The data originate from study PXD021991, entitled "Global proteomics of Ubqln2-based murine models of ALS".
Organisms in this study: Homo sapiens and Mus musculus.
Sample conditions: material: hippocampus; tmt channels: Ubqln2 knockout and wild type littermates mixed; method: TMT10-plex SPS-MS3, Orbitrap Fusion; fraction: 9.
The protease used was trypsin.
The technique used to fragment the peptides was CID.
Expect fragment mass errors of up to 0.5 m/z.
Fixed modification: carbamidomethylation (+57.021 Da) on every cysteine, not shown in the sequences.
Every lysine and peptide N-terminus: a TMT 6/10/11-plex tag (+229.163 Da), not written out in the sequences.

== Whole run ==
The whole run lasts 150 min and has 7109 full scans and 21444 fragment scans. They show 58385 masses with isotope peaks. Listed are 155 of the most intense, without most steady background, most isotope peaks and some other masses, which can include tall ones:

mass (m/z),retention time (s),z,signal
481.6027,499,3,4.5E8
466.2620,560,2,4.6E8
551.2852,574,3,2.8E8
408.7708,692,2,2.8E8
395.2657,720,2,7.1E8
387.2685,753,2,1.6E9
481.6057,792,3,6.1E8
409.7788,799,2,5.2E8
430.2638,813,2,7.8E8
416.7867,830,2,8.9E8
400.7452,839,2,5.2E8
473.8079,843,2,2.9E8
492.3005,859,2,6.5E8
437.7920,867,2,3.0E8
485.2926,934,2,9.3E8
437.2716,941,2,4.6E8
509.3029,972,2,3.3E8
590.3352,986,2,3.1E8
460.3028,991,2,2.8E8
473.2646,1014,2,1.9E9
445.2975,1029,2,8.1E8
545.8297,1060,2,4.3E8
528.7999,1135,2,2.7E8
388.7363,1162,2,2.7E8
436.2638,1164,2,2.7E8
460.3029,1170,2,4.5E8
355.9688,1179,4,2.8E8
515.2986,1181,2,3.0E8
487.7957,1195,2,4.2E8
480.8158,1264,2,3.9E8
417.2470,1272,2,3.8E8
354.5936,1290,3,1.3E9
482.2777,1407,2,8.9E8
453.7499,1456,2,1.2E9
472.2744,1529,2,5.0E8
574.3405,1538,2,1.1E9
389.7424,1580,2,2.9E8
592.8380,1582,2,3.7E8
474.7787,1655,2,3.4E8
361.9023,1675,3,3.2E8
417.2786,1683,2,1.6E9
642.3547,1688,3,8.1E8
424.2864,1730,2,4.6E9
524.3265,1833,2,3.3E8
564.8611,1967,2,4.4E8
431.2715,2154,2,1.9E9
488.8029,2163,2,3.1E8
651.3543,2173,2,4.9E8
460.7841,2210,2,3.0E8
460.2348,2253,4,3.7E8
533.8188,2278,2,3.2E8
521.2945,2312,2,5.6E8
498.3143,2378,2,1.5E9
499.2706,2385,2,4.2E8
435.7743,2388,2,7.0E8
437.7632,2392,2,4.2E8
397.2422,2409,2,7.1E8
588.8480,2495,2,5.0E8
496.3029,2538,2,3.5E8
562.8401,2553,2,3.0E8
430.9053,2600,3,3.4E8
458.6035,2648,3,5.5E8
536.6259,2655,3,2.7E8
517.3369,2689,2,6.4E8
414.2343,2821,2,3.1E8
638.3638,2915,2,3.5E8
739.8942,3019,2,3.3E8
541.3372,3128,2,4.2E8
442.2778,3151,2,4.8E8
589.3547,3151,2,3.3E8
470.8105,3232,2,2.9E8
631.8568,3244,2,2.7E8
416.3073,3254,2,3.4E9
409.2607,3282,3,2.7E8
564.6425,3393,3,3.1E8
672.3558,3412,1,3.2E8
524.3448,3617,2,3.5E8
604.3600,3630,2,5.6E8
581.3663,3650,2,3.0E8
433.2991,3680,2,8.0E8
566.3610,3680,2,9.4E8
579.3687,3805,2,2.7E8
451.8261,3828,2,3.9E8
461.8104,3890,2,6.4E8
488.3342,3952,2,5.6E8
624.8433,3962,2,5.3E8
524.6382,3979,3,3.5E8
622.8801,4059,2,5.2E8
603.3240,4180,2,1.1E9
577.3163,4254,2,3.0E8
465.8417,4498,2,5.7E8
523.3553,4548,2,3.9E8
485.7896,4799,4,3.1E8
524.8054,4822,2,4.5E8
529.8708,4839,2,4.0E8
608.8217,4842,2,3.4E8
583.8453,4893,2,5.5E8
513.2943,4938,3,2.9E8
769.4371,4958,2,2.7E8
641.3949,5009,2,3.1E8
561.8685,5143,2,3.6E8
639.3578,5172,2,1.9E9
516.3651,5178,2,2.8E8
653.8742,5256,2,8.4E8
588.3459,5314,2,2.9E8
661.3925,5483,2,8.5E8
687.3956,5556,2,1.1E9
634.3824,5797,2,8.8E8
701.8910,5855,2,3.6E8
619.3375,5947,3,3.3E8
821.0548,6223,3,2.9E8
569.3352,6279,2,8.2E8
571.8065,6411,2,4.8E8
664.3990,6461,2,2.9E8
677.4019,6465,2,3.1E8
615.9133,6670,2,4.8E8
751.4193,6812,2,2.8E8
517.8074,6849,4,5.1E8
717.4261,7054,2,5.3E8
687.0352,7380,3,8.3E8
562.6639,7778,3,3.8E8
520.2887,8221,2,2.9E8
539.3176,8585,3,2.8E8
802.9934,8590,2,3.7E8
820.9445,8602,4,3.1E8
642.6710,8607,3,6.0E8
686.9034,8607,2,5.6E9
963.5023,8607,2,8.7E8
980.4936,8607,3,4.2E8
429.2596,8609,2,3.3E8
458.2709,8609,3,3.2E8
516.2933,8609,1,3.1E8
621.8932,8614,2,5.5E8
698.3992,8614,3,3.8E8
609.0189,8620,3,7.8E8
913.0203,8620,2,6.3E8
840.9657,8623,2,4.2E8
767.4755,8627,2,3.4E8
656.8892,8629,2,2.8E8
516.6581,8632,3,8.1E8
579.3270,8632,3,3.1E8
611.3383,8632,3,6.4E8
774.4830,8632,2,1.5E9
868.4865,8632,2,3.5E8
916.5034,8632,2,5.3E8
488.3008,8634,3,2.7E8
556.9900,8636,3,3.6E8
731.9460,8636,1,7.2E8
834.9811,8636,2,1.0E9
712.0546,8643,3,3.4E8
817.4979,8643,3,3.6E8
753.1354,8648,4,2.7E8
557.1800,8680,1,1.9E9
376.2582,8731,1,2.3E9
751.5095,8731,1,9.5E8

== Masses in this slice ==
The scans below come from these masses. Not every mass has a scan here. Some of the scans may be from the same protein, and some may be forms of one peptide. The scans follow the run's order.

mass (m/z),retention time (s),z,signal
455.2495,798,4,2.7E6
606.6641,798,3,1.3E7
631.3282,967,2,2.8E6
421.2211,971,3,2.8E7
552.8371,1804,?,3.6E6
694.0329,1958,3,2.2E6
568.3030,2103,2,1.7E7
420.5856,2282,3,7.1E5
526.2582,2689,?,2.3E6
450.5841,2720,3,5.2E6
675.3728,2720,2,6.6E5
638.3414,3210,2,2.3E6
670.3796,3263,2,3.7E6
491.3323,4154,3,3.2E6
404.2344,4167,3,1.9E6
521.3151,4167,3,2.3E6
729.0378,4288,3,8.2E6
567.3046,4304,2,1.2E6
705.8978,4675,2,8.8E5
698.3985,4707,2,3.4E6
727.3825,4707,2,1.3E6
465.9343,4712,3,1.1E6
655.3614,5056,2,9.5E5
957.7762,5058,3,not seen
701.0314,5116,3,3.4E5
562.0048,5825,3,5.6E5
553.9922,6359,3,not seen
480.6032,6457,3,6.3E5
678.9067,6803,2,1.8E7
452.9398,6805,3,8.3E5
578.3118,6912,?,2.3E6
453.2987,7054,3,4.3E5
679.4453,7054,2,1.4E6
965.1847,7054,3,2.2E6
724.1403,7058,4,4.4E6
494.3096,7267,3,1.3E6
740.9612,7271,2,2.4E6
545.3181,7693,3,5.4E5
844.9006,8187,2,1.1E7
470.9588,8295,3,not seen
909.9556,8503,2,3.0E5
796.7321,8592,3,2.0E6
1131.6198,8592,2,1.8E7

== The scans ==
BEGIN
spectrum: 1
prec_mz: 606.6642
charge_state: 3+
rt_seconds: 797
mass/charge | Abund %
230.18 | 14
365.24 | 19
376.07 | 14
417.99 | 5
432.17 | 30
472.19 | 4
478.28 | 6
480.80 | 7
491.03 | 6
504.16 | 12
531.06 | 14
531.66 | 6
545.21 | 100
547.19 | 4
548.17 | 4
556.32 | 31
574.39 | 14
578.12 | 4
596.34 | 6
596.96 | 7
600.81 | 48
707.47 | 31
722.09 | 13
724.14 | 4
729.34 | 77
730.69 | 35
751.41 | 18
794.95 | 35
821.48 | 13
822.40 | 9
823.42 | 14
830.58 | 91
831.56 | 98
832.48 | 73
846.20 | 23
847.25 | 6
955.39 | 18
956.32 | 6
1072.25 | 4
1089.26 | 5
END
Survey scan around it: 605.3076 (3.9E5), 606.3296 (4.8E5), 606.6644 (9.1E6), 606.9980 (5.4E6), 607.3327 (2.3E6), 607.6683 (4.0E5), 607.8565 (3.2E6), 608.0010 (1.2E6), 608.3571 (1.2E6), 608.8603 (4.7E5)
Suggested sequence: SSSSERPEPQQK, 99%
Source protein: SRSF protein kinase 2 (Srpk2, O54781)
Fragment ions:
365.24 → y4++ or y7-H2O+++
376.07 → y1 or a2
432.17 → b6++
478.28 → y6++
480.80 → b7++
491.03 → b3
504.16 → y2
545.21 → b8++
547.19 → y7-H2O++
556.32 → y7++
578.12 → b4
600.81 → prec-H2O+++
707.47 → y10++ or b5
722.09 → b11++
729.34 → y4
751.41 → y11++
846.20 → b6-NH3
847.25 → b6-NH3 M+1
955.39 → y6
956.32 → y6 M+1
1089.26 → b8

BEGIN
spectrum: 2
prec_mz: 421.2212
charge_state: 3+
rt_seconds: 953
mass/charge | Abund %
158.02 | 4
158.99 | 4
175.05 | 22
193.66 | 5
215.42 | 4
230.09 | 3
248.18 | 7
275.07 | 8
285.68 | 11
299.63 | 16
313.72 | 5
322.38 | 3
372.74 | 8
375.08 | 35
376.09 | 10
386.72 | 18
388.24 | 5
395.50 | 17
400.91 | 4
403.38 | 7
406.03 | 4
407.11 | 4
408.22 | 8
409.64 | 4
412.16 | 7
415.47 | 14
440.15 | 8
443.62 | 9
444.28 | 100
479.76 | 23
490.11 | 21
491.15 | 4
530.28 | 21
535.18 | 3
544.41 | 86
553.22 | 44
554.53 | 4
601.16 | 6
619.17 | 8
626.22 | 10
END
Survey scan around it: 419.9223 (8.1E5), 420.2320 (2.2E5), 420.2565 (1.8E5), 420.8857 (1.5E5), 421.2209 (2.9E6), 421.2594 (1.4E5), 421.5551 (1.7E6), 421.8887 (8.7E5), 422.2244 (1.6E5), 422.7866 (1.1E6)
Suggested sequence: RAWEDAER, 99%
Source protein: Neurocan core protein (Ncan, P55066)
Fragment ions:
158.02 → y1-NH3
175.05 → y1
375.08 → y3
376.09 → y3 M+1
386.72 → b4++
415.47 → prec-H2O+++
444.28 → b5++
479.76 → b6++
490.11 → y4
491.15 → y4 M+1
544.41 → b7++
601.16 → y5-H2O
619.17 → y5
626.22 → b3-NH3

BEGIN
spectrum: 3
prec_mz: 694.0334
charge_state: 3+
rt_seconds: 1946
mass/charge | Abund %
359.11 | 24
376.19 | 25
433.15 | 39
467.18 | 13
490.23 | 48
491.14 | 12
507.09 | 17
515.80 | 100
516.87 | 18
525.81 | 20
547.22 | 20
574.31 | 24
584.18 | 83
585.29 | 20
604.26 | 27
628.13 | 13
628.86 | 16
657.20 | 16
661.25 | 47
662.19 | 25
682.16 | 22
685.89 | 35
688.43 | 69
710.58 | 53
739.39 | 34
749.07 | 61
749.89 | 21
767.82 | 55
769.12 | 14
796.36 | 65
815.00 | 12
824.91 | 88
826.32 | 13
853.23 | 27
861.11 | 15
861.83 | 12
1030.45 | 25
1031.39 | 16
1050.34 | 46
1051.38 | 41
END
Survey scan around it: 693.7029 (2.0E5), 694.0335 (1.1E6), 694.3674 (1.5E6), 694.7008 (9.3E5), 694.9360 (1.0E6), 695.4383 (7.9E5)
Suggested sequence: EPQPSGPQPSGGAGGGGGK, 99%
Source protein: Mitochondrial inner membrane m-AAA protease component AFG3L2 (Afg3l2, Q8JZQ2)
Fragment ions:
359.11 → b1
376.19 → y1
433.15 → y2
467.18 → y10++
490.23 → y3
491.14 → y3 M+1
515.80 → y11++
525.81 → b8++
547.22 → y4
574.31 → b9++
584.18 → b3
585.29 → b3 M+1
604.26 → y5
628.13 → y13++
657.20 → y14++
661.25 → y6
662.19 → y6 M+1
710.58 → b13++
749.07 → y16++
767.82 → b15++
796.36 → b16++
861.83 → y18++
1030.45 → y11
1031.39 → y11 M+1
1050.34 → b8

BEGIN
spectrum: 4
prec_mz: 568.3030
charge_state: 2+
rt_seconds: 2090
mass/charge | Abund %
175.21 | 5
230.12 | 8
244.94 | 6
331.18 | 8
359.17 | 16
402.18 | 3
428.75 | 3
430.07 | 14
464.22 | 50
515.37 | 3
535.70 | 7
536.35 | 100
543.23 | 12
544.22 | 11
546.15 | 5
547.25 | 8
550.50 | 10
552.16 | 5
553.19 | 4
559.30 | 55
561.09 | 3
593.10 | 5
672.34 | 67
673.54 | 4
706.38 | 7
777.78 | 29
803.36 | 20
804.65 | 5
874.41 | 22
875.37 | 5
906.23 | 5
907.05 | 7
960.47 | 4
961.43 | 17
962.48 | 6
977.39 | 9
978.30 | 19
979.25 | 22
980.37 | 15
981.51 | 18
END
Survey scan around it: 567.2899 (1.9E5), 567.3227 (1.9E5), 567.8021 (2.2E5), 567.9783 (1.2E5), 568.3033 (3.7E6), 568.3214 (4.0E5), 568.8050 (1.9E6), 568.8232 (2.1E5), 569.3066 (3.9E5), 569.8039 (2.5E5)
Suggested sequence: EAIEMASR, 95%
Source protein: Microtubule-actin cross-linking factor 1, isoforms 1/2/3/4 (Macf1, Q9QXZ0) (or a close relative)
Fragment ions:
175.21 → y1
331.18 → a1
359.17 → b1
402.18 → a2
430.07 → b2
464.22 → y4
515.37 → a3
543.23 → b3
559.30 → prec-H2O++
593.10 → y5
672.34 → b4
706.38 → y6
803.36 → b5
874.41 → b6
875.37 → b6 M+1
961.43 → b7
962.48 → b7 M+1

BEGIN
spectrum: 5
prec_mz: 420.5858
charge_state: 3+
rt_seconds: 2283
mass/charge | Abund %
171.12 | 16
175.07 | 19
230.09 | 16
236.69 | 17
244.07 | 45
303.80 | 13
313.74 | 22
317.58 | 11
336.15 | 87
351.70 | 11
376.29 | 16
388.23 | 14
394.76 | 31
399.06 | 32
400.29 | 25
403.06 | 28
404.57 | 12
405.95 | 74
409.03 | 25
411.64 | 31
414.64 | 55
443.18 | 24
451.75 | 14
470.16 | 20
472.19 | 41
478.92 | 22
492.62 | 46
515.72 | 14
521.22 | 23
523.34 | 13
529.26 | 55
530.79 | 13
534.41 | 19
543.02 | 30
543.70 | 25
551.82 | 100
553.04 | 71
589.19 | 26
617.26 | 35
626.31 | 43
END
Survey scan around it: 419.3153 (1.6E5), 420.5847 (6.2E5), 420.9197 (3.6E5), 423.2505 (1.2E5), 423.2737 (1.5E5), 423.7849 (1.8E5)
Suggested sequence: TRFPGPVTR, 99%
Source protein: Immunity-related GTPase family Q protein (Irgq, Q8VIM9)
Fragment ions:
175.07 → y1
236.69 → y4++
244.07 → b2++
313.74 → y6++
394.76 → b5++
414.64 → prec-H2O+++
443.18 → b6++
470.16 → b2-NH3
472.19 → y4
492.62 → b7++
529.26 → y5
534.41 → b8-H2O++
626.31 → y6

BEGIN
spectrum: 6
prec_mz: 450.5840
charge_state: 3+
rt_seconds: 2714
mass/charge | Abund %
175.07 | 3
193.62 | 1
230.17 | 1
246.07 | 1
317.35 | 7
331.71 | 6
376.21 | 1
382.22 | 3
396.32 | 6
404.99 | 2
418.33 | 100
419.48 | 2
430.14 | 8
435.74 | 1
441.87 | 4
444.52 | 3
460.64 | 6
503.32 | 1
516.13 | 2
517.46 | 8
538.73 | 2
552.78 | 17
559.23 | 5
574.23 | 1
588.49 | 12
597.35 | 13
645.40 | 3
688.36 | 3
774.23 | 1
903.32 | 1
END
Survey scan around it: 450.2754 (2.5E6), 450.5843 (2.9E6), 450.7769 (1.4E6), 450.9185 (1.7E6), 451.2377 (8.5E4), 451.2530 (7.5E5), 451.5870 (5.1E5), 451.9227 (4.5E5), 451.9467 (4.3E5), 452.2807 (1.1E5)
Suggested sequence: RFEEELAAR, 99%
Source protein: Nucleobindin-1 (Nucb1, Q02819)
Fragment ions:
175.07 → y1
246.07 → y2
331.71 → b3++
396.32 → b4++
430.14 → y4
444.52 → prec-H2O+++
460.64 → b5++
517.46 → b6++
552.78 → b7++
559.23 → y5
588.49 → b8++
645.40 → b3-NH3
688.36 → y6

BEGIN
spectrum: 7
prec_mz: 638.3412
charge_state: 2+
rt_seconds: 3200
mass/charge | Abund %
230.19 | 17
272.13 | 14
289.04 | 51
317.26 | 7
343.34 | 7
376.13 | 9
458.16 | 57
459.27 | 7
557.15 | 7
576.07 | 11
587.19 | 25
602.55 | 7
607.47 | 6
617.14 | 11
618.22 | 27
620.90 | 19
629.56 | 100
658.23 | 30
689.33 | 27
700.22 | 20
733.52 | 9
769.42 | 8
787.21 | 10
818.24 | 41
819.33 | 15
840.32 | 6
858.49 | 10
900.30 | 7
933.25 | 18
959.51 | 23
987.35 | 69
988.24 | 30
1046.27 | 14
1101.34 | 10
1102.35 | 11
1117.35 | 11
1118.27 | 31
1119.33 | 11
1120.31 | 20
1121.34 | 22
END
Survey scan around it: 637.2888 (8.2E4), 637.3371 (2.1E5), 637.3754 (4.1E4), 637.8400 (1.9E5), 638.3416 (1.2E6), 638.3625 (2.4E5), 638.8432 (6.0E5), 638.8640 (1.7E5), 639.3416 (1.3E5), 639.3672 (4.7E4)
Suggested sequence: LDELSAENR, 99%
Source protein: IQ motif and SEC7 domain-containing protein 3 (Iqsec3, Q3TES0)
Fragment ions:
289.04 → y2
458.16 → b2
459.27 → b2 M+1
576.07 → y5
587.19 → b3
629.56 → prec-H2O++
689.33 → y6
700.22 → b4
787.21 → b5
818.24 → y7
819.33 → y7 M+1
840.32 → b6-H2O
933.25 → y8
987.35 → b7
988.24 → b7 M+1
1101.34 → b8

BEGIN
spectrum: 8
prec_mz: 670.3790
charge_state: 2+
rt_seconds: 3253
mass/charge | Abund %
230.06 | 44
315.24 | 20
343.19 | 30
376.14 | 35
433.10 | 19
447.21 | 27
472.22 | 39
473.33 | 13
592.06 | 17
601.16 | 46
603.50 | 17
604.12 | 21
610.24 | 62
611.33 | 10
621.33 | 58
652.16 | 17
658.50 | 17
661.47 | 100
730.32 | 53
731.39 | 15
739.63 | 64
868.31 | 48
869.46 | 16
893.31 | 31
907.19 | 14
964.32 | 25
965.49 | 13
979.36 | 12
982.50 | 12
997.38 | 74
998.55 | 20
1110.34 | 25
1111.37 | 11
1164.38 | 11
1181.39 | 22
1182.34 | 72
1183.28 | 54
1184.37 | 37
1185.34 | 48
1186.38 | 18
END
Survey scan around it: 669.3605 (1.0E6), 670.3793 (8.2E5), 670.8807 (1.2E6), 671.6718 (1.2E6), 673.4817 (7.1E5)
Suggested sequence: IEEEYAK, 98%
Source protein: Growth arrest-specific protein 7 (Gas7, Q60780)
Fragment ions:
315.24 → a1
343.19 → b1
376.14 → y1
447.21 → y2
472.22 → b2
473.33 → b2 M+1
601.16 → b3
610.24 → y3
611.33 → y3 M+1
661.47 → prec-H2O++
730.32 → b4
731.39 → b4 M+1
868.31 → y5
869.46 → y5 M+1
893.31 → b5
964.32 → b6
965.49 → b6 M+1
979.36 → y6-H2O
997.38 → y6
998.55 → y6 M+1

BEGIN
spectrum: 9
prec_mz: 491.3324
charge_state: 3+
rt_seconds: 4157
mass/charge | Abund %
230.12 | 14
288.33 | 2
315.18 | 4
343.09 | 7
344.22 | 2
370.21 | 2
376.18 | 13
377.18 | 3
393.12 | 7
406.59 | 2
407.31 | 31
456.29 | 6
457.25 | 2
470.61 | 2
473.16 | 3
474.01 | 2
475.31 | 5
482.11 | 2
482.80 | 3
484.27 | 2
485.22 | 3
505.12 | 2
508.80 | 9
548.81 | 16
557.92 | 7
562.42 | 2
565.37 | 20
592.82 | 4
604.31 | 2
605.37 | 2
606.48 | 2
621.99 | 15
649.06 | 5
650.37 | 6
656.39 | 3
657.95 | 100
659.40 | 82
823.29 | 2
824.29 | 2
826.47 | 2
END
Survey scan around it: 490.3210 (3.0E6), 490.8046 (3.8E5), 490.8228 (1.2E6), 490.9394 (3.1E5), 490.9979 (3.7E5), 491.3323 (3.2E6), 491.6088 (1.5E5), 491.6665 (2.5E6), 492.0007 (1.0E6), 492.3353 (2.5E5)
Suggested sequence: ILKPGEK, 99%
Source protein: Microtubule-actin cross-linking factor 1, isoforms 1/2/3/4 (Macf1, Q9QXZ0) (or a close relative)
Fragment ions:
315.18 → a1
343.09 → b1
376.18 → y1
377.18 → y1 M+1
407.31 → b3++
456.29 → b2
457.25 → b2 M+1
508.80 → y5++
548.81 → b6++
562.42 → y3
565.37 → y6++
659.40 → y4

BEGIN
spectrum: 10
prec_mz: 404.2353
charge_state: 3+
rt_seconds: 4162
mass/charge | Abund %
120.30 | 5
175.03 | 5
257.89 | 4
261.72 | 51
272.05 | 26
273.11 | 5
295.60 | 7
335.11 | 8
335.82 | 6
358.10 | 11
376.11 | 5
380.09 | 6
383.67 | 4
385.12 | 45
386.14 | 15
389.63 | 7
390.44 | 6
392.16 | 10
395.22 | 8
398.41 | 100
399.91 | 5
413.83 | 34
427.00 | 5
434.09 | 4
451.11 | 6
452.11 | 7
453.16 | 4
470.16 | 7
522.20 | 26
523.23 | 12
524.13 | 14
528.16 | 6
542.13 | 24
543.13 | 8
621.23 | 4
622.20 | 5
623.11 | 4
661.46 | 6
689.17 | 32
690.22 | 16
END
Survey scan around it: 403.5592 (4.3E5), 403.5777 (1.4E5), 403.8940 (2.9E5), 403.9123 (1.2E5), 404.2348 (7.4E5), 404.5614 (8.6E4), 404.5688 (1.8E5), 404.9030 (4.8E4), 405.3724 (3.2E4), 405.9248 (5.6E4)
Suggested sequence: GAPSFHLPR, 99%
Source protein: Nitric oxide synthase 1 (Nos1, Q9Z0J4)
Fragment ions:
175.03 → y1
261.72 → y4++
272.05 → y2
335.11 → y5++
358.10 → b2
385.12 → y3
386.14 → y3 M+1
398.41 → prec-H2O+++
413.83 → b6++
470.16 → b7++
522.20 → y4
523.23 → y4 M+1
524.13 → b4-H2O
542.13 → b4
543.13 → b4 M+1
689.17 → b5
690.22 → b5 M+1

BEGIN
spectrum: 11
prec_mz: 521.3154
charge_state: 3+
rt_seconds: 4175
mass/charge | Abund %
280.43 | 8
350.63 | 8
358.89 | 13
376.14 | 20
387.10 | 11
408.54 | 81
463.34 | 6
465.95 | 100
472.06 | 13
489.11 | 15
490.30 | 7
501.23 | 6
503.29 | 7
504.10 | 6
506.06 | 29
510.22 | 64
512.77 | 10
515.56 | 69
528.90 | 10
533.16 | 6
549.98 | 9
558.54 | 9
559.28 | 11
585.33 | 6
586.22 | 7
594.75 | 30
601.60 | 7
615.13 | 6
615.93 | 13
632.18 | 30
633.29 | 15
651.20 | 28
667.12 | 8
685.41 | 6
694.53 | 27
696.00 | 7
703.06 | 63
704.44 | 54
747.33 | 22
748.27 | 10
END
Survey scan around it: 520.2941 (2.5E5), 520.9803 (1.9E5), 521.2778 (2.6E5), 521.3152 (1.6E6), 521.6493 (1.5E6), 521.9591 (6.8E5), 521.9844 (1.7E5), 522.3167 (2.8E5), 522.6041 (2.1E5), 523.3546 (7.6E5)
Suggested sequence: KLDDVSLASR, 99%
Source protein: Prickle-like protein 1 (Prickle1, Q3U5C7)
Fragment ions:
408.54 → b3++
465.95 → b4++
533.16 → y5
549.98 → b6-H2O++
559.28 → b6++ or a1
632.18 → y6
633.29 → y6 M+1
651.20 → b8++
685.41 → b9-H2O++
694.53 → b9++
747.33 → y7
748.27 → y7 M+1

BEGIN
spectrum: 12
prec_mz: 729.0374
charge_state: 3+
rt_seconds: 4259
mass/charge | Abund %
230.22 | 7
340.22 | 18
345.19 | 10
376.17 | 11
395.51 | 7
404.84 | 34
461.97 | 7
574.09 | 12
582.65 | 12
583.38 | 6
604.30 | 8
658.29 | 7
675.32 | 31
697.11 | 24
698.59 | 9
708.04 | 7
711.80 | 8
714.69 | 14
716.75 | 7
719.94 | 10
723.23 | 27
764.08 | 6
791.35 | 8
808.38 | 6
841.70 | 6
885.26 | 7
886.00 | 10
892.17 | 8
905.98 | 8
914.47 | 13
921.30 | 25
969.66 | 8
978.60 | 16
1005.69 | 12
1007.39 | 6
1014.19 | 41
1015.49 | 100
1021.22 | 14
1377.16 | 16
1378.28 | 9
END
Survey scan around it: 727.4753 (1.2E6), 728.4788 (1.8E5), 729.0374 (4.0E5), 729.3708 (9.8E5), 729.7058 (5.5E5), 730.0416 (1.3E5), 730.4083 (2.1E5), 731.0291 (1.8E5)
Suggested sequence: DASTCQEQLDEFRK, 99%
Source protein: Microtubule-actin cross-linking factor 1, isoforms 1/2/3/4 (Macf1, Q9QXZ0)
Fragment ions:
340.22 → y3++
345.19 → b1
376.17 → y1
404.84 → y4++
461.97 → y5++
574.09 → y7-NH3++ or y7-H2O++
582.65 → y7++
604.30 → b4
711.80 → y9++
723.23 → prec-H2O+++
764.08 → b5
791.35 → y10++ or y4-NH3
808.38 → y4
841.70 → y11++
885.26 → y12++
892.17 → b6
921.30 → y13++
1021.22 → b7

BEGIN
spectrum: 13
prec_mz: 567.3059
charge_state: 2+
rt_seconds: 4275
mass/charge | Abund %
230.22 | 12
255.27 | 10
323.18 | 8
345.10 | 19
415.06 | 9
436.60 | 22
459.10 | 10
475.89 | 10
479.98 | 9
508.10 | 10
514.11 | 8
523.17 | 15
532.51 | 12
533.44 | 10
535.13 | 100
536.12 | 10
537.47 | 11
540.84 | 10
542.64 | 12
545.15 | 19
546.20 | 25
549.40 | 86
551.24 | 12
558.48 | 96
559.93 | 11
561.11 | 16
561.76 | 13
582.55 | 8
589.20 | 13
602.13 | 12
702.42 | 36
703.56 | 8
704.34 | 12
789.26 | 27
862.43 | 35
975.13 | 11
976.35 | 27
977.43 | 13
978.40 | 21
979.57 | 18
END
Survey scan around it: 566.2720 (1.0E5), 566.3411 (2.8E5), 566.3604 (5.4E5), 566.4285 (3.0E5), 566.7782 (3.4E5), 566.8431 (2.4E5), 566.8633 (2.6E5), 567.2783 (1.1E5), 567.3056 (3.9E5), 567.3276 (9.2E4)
Suggested sequence: DMLLCPR, 95%
Source protein: Zinc finger CCCH domain-containing protein 7B (ZC3H7B, Q9UGR2, Homo sapiens)
Fragment ions:
345.10 → b1
415.06 → y3-NH3
545.15 → y4
558.48 → prec-H2O++
589.20 → b3
702.42 → b4
703.56 → b4 M+1
789.26 → y6
862.43 → b5

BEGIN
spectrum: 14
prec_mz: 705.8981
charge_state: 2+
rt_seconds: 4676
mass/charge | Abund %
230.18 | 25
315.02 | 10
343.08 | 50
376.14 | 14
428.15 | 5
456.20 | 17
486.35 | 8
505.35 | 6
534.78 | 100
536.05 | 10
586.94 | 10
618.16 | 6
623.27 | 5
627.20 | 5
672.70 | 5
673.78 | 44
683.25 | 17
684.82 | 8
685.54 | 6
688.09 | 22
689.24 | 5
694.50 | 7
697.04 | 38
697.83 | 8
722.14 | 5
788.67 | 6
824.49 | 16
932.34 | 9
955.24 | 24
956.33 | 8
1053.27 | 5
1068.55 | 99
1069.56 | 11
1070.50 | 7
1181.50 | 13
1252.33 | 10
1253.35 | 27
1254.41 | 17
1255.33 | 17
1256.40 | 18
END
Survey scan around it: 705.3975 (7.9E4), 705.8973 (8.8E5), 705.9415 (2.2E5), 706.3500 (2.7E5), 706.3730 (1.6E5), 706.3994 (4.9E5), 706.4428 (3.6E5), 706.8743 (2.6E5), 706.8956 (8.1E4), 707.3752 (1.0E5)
Suggested sequence: LLMNSSCK, 95%
Source protein: TNFAIP3-interacting protein 1 (Tnip1, Q9WUU8)
Fragment ions:
315.02 → a1
343.08 → b1
376.14 → y1
428.15 → a2
456.20 → b2
534.78 → y7++
536.05 → y2
623.27 → y3
683.25 → b4-H2O
697.04 → prec-H2O++
824.49 → y5
955.24 → y6
956.33 → y6 M+1
1068.55 → y7
1069.56 → y7 M+1

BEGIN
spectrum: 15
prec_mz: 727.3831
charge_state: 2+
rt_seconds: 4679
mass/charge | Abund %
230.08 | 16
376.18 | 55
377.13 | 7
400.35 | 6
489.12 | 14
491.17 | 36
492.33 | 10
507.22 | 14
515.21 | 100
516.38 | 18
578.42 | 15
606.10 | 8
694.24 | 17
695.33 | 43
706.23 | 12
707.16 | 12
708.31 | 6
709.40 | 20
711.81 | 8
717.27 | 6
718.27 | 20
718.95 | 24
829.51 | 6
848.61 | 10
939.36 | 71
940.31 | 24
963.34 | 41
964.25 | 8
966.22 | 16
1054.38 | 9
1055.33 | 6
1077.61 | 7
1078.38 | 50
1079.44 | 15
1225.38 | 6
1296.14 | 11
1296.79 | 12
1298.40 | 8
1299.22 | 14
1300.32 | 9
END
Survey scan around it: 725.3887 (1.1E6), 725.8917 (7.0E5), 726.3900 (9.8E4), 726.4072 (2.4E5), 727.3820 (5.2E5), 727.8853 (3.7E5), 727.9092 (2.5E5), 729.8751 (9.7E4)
Suggested sequence: GLDGFEDDK, 99%
Source protein: GRB10-interacting GYF protein 1 (Gigyf1, Q99MR1)
Fragment ions:
376.18 → y1
377.13 → y1 M+1
400.35 → b2
491.17 → y2
492.33 → y2 M+1
515.21 → b3
516.38 → b3 M+1
606.10 → y3
717.27 → y4-H2O
939.36 → y6
940.31 → y6 M+1
963.34 → b7
964.25 → b7 M+1
1054.38 → y7
1055.33 → y7 M+1
1078.38 → b8
1079.44 → b8 M+1

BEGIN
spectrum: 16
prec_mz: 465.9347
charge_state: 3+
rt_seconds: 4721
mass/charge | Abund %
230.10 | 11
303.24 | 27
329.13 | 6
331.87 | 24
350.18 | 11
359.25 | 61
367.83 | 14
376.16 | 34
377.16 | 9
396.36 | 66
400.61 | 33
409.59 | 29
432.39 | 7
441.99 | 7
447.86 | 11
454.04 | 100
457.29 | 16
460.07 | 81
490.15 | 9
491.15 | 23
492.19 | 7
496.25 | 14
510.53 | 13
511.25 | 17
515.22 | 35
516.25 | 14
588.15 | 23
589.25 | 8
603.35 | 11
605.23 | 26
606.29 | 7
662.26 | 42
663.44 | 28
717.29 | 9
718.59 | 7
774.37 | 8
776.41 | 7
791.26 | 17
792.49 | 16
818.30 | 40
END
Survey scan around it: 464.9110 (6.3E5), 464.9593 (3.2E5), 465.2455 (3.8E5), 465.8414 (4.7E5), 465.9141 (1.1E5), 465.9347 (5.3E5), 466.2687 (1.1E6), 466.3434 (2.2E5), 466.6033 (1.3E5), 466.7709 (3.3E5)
Suggested sequence: TALFENDK, 85%; FLDEAQSK, 10%
The evidence is split between these peptides.
Fragment ions (top candidate):
303.24 → y3++ or a1
331.87 → b4++
367.83 → y4++
376.16 → y1
377.16 → y1 M+1
396.36 → b5++
460.07 → prec-H2O+++
491.15 → y2
492.19 → y2 M+1
510.53 → b7++
515.22 → b3
516.25 → b3 M+1
605.23 → y3
606.29 → y3 M+1
662.26 → b4
717.29 → y4-NH3
791.26 → b5

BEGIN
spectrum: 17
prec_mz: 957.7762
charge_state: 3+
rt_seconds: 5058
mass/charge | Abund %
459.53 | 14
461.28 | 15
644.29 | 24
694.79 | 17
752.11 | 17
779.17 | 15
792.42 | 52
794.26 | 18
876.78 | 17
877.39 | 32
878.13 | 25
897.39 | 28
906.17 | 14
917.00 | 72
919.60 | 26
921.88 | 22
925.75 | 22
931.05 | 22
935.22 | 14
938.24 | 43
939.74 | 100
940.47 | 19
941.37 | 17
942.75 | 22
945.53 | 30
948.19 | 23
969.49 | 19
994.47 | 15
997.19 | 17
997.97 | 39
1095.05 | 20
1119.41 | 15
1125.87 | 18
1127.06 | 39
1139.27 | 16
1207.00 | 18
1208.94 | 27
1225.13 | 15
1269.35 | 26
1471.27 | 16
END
Suggested sequence: HLVDQM(ox)PDSSDNPAGLAEQCPGMR at M+1, 65%; anything else, 35%
Source protein: Cyclin-dependent kinase inhibitor 1B (Cdkn1b, P46414), if the peptide is right
Fragment ions:
644.29 → y12++
876.78 → b14++
877.39 → y7
948.19 → y8
969.49 → b6
997.97 → b17++
1125.87 → b19++

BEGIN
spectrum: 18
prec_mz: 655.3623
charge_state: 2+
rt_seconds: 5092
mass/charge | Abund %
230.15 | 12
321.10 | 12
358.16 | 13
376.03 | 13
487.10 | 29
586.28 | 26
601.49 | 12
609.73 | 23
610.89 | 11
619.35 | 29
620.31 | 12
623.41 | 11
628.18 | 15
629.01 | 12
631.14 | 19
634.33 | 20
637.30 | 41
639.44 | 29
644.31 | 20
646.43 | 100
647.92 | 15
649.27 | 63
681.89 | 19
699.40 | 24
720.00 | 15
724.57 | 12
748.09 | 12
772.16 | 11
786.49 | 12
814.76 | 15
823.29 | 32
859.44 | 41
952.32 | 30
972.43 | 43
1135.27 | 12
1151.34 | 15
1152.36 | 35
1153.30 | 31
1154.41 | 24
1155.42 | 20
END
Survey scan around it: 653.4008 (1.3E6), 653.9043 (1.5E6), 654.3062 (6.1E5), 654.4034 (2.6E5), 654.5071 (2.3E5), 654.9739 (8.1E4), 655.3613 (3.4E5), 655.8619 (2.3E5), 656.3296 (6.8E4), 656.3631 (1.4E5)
Suggested sequence: QEVLCLYR, 99%
Source protein: LYR motif-containing protein 1 (Lyrm1, Q9CQB7)
Fragment ions:
321.10 → y2-NH3
358.16 → b1
487.10 → b2
586.28 → b3
646.43 → prec-H2O++
699.40 → b4
823.29 → y6
859.44 → b5
952.32 → y7
972.43 → b6

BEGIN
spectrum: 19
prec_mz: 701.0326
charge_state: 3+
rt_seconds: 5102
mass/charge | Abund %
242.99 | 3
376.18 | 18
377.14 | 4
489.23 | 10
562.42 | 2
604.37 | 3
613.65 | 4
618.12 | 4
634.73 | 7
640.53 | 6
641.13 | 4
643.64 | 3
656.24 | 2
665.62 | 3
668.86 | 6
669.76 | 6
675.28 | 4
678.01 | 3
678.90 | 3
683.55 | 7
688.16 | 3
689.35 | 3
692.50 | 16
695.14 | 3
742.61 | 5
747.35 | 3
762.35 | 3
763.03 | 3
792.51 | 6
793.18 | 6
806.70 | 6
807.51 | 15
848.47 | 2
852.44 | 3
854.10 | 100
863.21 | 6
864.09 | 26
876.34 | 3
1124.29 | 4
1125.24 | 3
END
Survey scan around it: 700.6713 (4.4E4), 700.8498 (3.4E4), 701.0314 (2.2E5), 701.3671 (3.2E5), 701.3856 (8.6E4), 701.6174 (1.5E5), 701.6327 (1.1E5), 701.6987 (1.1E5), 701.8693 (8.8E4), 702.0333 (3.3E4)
Suggested sequence: TVEM(ox)SPAYTEEELK, 90%
Source protein: Nucleobindin-1 (Nucb1, Q02819)
Fragment ions:
376.18 → y1
377.14 → y1 M+1
489.23 → y2
618.12 → y3
688.16 → b4-H2O
747.35 → y4
793.18 → b5
806.70 → b12++
854.10 → b13-H2O++
863.21 → b13++
876.34 → y5
1124.29 → b8
1125.24 → b8 M+1

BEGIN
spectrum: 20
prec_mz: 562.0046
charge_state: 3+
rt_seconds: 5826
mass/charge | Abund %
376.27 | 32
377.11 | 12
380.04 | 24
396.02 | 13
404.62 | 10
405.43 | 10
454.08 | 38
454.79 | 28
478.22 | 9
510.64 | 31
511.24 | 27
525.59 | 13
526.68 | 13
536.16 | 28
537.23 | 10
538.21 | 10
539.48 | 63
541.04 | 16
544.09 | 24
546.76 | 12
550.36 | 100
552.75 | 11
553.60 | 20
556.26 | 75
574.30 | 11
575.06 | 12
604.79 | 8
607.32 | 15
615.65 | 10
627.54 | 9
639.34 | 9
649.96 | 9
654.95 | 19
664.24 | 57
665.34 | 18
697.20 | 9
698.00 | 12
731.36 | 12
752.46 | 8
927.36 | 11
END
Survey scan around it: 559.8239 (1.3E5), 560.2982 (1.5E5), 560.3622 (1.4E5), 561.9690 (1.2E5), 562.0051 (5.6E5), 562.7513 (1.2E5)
Suggested sequence: NLHTIVLGACK, 99%
Source protein: F-box only protein 38 (Fbxo38, Q8BMI0)
Fragment ions:
376.27 → y1
377.11 → y1 M+1
404.62 → b5++
454.08 → b6++
510.64 → b7++
536.16 → y2
537.23 → y2 M+1
539.48 → b8++
556.26 → prec-H2O+++
575.06 → b9++
607.32 → y3
654.95 → b10++
664.24 → y4
665.34 → y4 M+1

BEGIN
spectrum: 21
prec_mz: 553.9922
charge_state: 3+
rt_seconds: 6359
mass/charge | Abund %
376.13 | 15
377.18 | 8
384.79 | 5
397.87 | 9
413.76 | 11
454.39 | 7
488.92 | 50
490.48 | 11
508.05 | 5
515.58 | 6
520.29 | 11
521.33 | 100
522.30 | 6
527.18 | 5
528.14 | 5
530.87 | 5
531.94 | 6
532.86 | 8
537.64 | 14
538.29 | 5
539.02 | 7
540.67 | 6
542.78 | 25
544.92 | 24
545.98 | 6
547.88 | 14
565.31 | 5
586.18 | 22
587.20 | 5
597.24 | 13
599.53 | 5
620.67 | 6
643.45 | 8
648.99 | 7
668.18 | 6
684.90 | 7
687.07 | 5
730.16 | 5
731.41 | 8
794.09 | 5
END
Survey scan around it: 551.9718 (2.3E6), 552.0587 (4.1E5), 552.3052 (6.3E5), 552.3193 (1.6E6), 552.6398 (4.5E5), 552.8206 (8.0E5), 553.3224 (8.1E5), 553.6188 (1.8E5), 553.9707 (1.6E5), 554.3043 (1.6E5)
Suggested sequence: none found

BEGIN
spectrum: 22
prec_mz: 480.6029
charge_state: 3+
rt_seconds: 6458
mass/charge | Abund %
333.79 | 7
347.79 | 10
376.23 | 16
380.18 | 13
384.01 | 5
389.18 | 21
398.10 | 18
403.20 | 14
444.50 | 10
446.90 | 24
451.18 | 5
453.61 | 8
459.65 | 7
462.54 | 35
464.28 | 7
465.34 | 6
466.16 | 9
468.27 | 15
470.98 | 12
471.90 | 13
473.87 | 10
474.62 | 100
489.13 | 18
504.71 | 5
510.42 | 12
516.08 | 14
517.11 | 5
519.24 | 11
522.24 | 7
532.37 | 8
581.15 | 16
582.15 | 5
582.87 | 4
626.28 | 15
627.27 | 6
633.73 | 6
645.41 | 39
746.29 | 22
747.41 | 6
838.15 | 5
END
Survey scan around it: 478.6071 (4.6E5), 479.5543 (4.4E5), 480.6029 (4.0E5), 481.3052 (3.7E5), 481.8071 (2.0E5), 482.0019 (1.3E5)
Suggested sequence: TSYLTELIDR, 99%
Source protein: Serine/threonine-protein kinase 26 (Stk26, Q99JT2) (or a close relative)
Fragment ions:
389.18 → b5-H2O++
398.10 → b5++
403.20 → y3
453.61 → b6-H2O++
462.54 → b6++
474.62 → prec-H2O+++
510.42 → b7-H2O++
516.08 → y4
517.11 → y4 M+1
519.24 → b7++
581.15 → b3
582.15 → b3 M+1
645.41 → y5
746.29 → y6
747.41 → y6 M+1

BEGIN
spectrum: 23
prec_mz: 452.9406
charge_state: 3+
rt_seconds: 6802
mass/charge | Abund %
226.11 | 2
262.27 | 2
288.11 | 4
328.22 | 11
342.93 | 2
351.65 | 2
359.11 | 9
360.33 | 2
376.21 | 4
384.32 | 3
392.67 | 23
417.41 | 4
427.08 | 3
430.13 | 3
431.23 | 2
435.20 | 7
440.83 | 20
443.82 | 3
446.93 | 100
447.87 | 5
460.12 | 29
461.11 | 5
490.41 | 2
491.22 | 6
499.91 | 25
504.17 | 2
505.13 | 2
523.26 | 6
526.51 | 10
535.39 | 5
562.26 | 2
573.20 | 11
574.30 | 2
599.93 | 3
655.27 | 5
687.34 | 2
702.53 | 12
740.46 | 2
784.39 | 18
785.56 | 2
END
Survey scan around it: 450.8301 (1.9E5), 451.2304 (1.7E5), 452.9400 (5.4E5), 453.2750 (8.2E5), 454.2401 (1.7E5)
Suggested sequence: LSPQELTALR, 99%
Source protein: Microtubule-actin cross-linking factor 1, isoforms 1/2/3/4 (Macf1, Q9QXZ0)
Fragment ions:
288.11 → y2
328.22 → b4++
359.11 → y3
392.67 → b5++
430.13 → b2
446.93 → prec-H2O+++
460.12 → y4
461.11 → y4 M+1
499.91 → b7++
535.39 → b8++
573.20 → y5
574.30 → y5 M+1
655.27 → b4
784.39 → b5
785.56 → b5 M+1

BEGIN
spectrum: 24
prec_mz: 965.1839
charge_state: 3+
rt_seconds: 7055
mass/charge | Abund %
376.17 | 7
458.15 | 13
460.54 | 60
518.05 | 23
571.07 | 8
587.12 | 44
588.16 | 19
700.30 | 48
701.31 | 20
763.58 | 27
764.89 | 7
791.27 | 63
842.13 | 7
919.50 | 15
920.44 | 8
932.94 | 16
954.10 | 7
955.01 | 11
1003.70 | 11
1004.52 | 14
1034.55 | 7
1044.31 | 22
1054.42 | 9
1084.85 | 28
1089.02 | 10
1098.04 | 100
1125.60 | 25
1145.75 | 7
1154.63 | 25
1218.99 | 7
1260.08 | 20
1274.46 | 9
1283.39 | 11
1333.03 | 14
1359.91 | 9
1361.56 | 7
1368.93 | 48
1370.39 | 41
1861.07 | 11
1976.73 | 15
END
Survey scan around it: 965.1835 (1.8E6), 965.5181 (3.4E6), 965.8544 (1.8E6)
Suggested sequence: VEELPGDNGVEFTQDDSVKK, 90%
Source protein: F-box only protein 2 (Fbxo2, Q80UW2)
Fragment ions:
376.17 → y1
458.15 → b2
460.54 → y4++
518.05 → y5++
587.12 → b3
588.16 → b3 M+1
700.30 → b4
701.31 → b4 M+1
763.58 → y9++
919.50 → y4
920.44 → y4 M+1
954.10 → y13-H2O++
1034.55 → y5
1089.02 → y16-NH3++ or y16-H2O++
1098.04 → y16++
1218.99 → y18++
1260.08 → b19++
1274.46 → y19-NH3++ or y19-H2O++
1283.39 → y19++
1361.56 → y8-NH3

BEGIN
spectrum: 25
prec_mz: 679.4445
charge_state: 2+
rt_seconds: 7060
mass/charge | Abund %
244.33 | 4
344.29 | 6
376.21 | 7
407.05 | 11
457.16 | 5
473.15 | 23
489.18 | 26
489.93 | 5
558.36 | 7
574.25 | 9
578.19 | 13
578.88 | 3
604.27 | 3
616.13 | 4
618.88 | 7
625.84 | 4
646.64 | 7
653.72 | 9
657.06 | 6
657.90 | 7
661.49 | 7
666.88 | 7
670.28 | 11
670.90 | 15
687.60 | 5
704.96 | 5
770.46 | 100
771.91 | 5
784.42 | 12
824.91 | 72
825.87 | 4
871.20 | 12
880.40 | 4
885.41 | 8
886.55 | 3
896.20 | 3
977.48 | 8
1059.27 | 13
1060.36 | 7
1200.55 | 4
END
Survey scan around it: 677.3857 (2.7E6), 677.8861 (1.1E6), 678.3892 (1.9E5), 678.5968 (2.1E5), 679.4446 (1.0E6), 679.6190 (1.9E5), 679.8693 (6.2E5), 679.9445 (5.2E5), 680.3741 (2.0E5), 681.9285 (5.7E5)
Suggested sequence: NLTLLTPK, 99%
Source protein: Storkhead-box protein 2 (Stox2, Q499E5)
Fragment ions:
376.21 → y1
457.16 → b2
473.15 → y2
558.36 → b3
574.25 → y3
784.42 → b5
885.41 → b6
886.55 → b6 M+1

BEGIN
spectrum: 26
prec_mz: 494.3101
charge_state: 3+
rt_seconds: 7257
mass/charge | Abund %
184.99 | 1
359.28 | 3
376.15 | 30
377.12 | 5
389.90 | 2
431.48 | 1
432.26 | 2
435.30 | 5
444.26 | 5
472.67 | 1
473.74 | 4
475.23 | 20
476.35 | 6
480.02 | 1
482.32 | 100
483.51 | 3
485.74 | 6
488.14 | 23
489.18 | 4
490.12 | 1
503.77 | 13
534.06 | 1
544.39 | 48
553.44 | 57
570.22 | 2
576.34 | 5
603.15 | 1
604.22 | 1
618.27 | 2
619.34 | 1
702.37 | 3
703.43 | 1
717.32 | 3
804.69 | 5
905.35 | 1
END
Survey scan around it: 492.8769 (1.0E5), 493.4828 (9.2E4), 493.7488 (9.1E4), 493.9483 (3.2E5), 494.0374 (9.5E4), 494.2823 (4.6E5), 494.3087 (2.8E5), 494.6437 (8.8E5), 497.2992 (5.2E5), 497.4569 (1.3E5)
Suggested sequence: LAVGFSTTVK, 99%
Source protein: Neurexin-3 (Nrxn3, Q6P9K9)
Fragment ions:
376.15 → y1
377.12 → y1 M+1
444.26 → b7-H2O++
475.23 → y2
476.35 → y2 M+1
488.14 → prec-H2O+++
503.77 → b8++
544.39 → b9-H2O++
553.44 → b9++
576.34 → y3
717.32 → b5

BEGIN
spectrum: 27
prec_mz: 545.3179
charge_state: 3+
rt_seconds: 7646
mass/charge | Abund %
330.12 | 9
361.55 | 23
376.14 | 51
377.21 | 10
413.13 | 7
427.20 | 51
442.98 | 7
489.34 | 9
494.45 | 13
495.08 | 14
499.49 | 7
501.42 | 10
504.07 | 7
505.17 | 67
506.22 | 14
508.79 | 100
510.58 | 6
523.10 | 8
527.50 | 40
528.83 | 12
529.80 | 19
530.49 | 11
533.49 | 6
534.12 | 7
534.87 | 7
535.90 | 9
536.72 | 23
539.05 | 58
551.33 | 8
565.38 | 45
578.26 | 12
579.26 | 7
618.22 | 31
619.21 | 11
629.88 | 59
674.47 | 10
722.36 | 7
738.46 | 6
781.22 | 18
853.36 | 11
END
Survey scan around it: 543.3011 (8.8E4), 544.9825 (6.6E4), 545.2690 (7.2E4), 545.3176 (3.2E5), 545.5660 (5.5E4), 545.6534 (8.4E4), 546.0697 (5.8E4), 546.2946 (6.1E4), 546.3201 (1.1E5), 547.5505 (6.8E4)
Suggested sequence: EHLLMYLEK, 99%
Source protein: Tropomodulin-2 (Tmod2, Q9JKK7)
Fragment ions:
361.55 → b4++
376.14 → y1
377.21 → y1 M+1
427.20 → b5++
505.17 → y2
506.22 → y2 M+1
508.79 → b6++
565.38 → b7++
618.22 → y3
619.21 → y3 M+1
629.88 → b8++
722.36 → b4
781.22 → y4
853.36 → b5

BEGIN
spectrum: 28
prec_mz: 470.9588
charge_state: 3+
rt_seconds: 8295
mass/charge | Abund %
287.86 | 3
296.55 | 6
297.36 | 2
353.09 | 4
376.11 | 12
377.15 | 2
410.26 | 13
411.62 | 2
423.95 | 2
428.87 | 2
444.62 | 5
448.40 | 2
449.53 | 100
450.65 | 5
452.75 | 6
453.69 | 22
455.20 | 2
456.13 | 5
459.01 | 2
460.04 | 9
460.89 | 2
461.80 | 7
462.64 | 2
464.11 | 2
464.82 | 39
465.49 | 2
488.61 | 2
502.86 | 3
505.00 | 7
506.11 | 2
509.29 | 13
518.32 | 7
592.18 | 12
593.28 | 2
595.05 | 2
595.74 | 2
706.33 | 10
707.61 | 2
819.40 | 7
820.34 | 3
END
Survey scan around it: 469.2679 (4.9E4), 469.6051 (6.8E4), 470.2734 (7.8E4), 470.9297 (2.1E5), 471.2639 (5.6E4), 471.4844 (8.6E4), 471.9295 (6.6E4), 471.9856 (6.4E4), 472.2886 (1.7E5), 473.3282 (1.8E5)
Suggested sequence: ISYLLTDK, 50%; LSYLLSEK, 45%
The evidence is split between these peptides.
Source protein: Probable phospholipid-transporting ATPase IIA (Atp9a, O70228), if the peptide is right
Fragment ions (top candidate):
296.55 → y3++
353.09 → y4++
376.11 → y1
377.15 → y1 M+1
410.26 → b5++ or y5++
464.82 → prec-H2O+++
509.29 → b7-H2O++
518.32 → b7++
592.18 → y3
593.28 → b3
706.33 → b4
819.40 → b5
820.34 → b5 M+1

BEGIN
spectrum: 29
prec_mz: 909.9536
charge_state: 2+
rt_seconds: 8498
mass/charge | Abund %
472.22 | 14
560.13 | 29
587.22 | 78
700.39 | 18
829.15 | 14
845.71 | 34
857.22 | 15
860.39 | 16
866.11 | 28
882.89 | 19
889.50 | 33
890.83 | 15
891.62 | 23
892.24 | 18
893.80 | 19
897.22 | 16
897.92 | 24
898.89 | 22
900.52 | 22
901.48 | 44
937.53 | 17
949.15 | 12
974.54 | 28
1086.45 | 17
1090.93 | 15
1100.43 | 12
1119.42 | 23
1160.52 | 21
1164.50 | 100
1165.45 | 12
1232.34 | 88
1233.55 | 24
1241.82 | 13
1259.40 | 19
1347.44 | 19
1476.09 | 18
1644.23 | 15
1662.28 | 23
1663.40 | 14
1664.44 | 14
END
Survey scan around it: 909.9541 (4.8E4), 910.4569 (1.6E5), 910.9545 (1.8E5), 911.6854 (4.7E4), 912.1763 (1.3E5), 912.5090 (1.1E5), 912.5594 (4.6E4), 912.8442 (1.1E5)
Suggested sequence: LEDLCNWVGQAER, 99%
Source protein: Microtubule-actin cross-linking factor 1, isoforms 1/2/3/4 (Macf1, Q9QXZ0)
Fragment ions:
472.22 → b2
560.13 → y5
587.22 → b3
700.39 → b4
845.71 → y7
860.39 → b5
974.54 → b6
1119.42 → y9
1160.52 → b7
1232.34 → y10
1259.40 → b8
1347.44 → y11

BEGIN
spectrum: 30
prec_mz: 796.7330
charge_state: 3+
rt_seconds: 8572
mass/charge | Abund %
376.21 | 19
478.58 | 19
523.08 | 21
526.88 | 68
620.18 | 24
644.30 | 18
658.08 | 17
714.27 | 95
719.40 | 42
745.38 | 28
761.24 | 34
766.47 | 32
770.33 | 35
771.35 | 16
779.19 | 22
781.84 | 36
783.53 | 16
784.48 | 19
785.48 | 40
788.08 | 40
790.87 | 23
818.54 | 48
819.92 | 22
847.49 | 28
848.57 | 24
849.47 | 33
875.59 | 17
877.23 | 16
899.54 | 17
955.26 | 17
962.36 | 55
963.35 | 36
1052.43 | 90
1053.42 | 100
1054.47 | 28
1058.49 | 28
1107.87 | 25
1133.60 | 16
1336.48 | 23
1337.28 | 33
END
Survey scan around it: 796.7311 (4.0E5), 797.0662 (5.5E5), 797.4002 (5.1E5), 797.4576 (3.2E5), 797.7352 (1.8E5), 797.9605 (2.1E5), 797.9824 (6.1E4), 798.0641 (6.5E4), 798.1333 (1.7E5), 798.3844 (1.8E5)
Suggested sequence: NFEVQDTCLPHCWVVVR, 99%
Source protein: Probable tRNA(His) guanylyltransferase (Thg1l, Q9CY52)
Fragment ions:
526.88 → y8++
620.18 → b3
658.08 → y5
714.27 → y11++
719.40 → b4
785.48 → b11++
790.87 → prec-H2O+++
818.54 → y6
847.49 → b5
955.26 → y7
962.36 → b6
963.35 → b6 M+1
1052.43 → y8
1058.49 → b15++
1107.87 → b16++
1336.48 → b9

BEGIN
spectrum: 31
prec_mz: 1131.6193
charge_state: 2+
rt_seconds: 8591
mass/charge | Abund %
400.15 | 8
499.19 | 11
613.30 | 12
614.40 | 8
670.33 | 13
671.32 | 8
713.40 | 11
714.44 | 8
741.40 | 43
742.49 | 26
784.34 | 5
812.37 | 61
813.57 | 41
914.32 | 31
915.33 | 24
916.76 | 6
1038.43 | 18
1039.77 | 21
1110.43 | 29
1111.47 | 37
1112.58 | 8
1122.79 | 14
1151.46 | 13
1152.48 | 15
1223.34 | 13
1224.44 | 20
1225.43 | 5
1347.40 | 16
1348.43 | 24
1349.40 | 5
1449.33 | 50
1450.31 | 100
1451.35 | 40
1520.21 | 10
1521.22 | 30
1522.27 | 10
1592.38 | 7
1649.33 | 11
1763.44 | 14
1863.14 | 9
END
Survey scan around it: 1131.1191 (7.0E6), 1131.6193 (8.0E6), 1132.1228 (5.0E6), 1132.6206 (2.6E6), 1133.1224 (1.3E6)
Suggested sequence: GIVNGAAPELPVPTGGPMAGAR at M+1, 90%
Source protein: V-type proton ATPase subunit B, brain isoform (Atp6v1b2, P62814)
Fragment ions:
400.15 → b2
499.19 → b3
613.30 → b4
670.33 → b5
713.40 → a6
741.40 → b6
742.49 → b6 M+1
784.34 → a7
812.37 → b7
914.32 → y10
1038.43 → b9
1110.43 → y12
1122.79 → prec-NH3++
1151.46 → b10
1223.34 → y13
1449.33 → y15

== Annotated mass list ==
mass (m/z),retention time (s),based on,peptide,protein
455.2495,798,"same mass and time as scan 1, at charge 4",SSSSERPEPQQK,Srpk2
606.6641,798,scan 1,SSSSERPEPQQK,Srpk2
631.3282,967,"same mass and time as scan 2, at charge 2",RAWEDAER,Ncan
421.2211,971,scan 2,RAWEDAER,Ncan
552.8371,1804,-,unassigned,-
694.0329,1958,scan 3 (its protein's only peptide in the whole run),EPQPSGPQPSGGAGGGGGK,Afg3l2 (rests on one peptide)
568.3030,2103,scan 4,EAIEMASR,Macf1 (or a close relative)
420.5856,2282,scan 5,TRFPGPVTR,Irgq
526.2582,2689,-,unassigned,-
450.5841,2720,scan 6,RFEEELAAR,Nucb1
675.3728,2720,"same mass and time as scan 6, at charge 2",RFEEELAAR,Nucb1
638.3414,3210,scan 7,LDELSAENR,Iqsec3
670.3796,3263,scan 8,IEEEYAK,Gas7
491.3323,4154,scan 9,ILKPGEK,Macf1 (or a close relative)
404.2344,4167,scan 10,GAPSFHLPR,Nos1
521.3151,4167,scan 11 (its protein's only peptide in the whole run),KLDDVSLASR,Prickle1 (rests on one peptide)
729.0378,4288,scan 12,DASTCQEQLDEFRK,Macf1
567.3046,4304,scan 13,DMLLCPR,ZC3H7B
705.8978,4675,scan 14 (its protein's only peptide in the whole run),LLMNSSCK,Tnip1 (rests on one peptide)
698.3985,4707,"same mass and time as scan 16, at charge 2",TALFENDK,-
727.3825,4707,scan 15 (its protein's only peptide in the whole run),GLDGFEDDK,Gigyf1 (rests on one peptide)
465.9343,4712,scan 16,TALFENDK,-
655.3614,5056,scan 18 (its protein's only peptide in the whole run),QEVLCLYR,Lyrm1 (rests on one peptide)
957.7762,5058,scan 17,HLVDQM(ox)PDSSDNPAGLAEQCPGMR at M+1 (uncertain),"Cdkn1b, if the peptide is right"
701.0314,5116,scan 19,TVEM(ox)SPAYTEEELK,Nucb1
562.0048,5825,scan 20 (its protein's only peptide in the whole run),NLHTIVLGACK,Fbxo38 (rests on one peptide)
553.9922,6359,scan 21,unassigned,-
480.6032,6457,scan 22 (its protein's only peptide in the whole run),TSYLTELIDR,Stk26 (or a close relative) (rests on one peptide)
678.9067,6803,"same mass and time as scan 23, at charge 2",LSPQELTALR,Macf1
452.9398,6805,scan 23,LSPQELTALR,Macf1
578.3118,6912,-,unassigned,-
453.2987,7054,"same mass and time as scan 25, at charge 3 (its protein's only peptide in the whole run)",NLTLLTPK,Stox2 (rests on one peptide)
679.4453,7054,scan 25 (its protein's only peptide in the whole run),NLTLLTPK,Stox2 (rests on one peptide)
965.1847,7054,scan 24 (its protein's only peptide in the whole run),VEELPGDNGVEFTQDDSVKK,Fbxo2 (rests on one peptide)
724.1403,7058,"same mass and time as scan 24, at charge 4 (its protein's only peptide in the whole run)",VEELPGDNGVEFTQDDSVKK,Fbxo2 (rests on one peptide)
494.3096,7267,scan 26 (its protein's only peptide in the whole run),LAVGFSTTVK,Nrxn3 (rests on one peptide)
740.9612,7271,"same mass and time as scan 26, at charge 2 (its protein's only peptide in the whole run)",LAVGFSTTVK,Nrxn3 (rests on one peptide)
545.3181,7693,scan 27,EHLLMYLEK,Tmod2
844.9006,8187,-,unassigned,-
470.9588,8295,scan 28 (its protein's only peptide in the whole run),ISYLLTDK (only a guess),"Atp9a, if the peptide is right (rests on one peptide)"
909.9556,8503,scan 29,LEDLCNWVGQAER,Macf1
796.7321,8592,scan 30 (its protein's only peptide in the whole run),NFEVQDTCLPHCWVVVR,Thg1l (rests on one peptide)
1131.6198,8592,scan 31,GIVNGAAPELPVPTGGPMAGAR at M+1,Atp6v1b2

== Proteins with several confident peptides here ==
- Scans 4, 9, 12, 23 and 29: 5 peptides of Microtubule-actin cross-linking factor 1, isoforms 1/2/3/4 (Macf1, Q9QXZ0). These scans cover residues 928-935, 3050-3056, 3583-3595, 3652-3661 and 4283-4296 of its 7354 residues. 2 of the peptides could also come from a close relative.
- Scans 6 and 19: 2 peptides of Nucleobindin-1 (Nucb1, Q02819). These scans cover residues 334-356 of its 459 residues.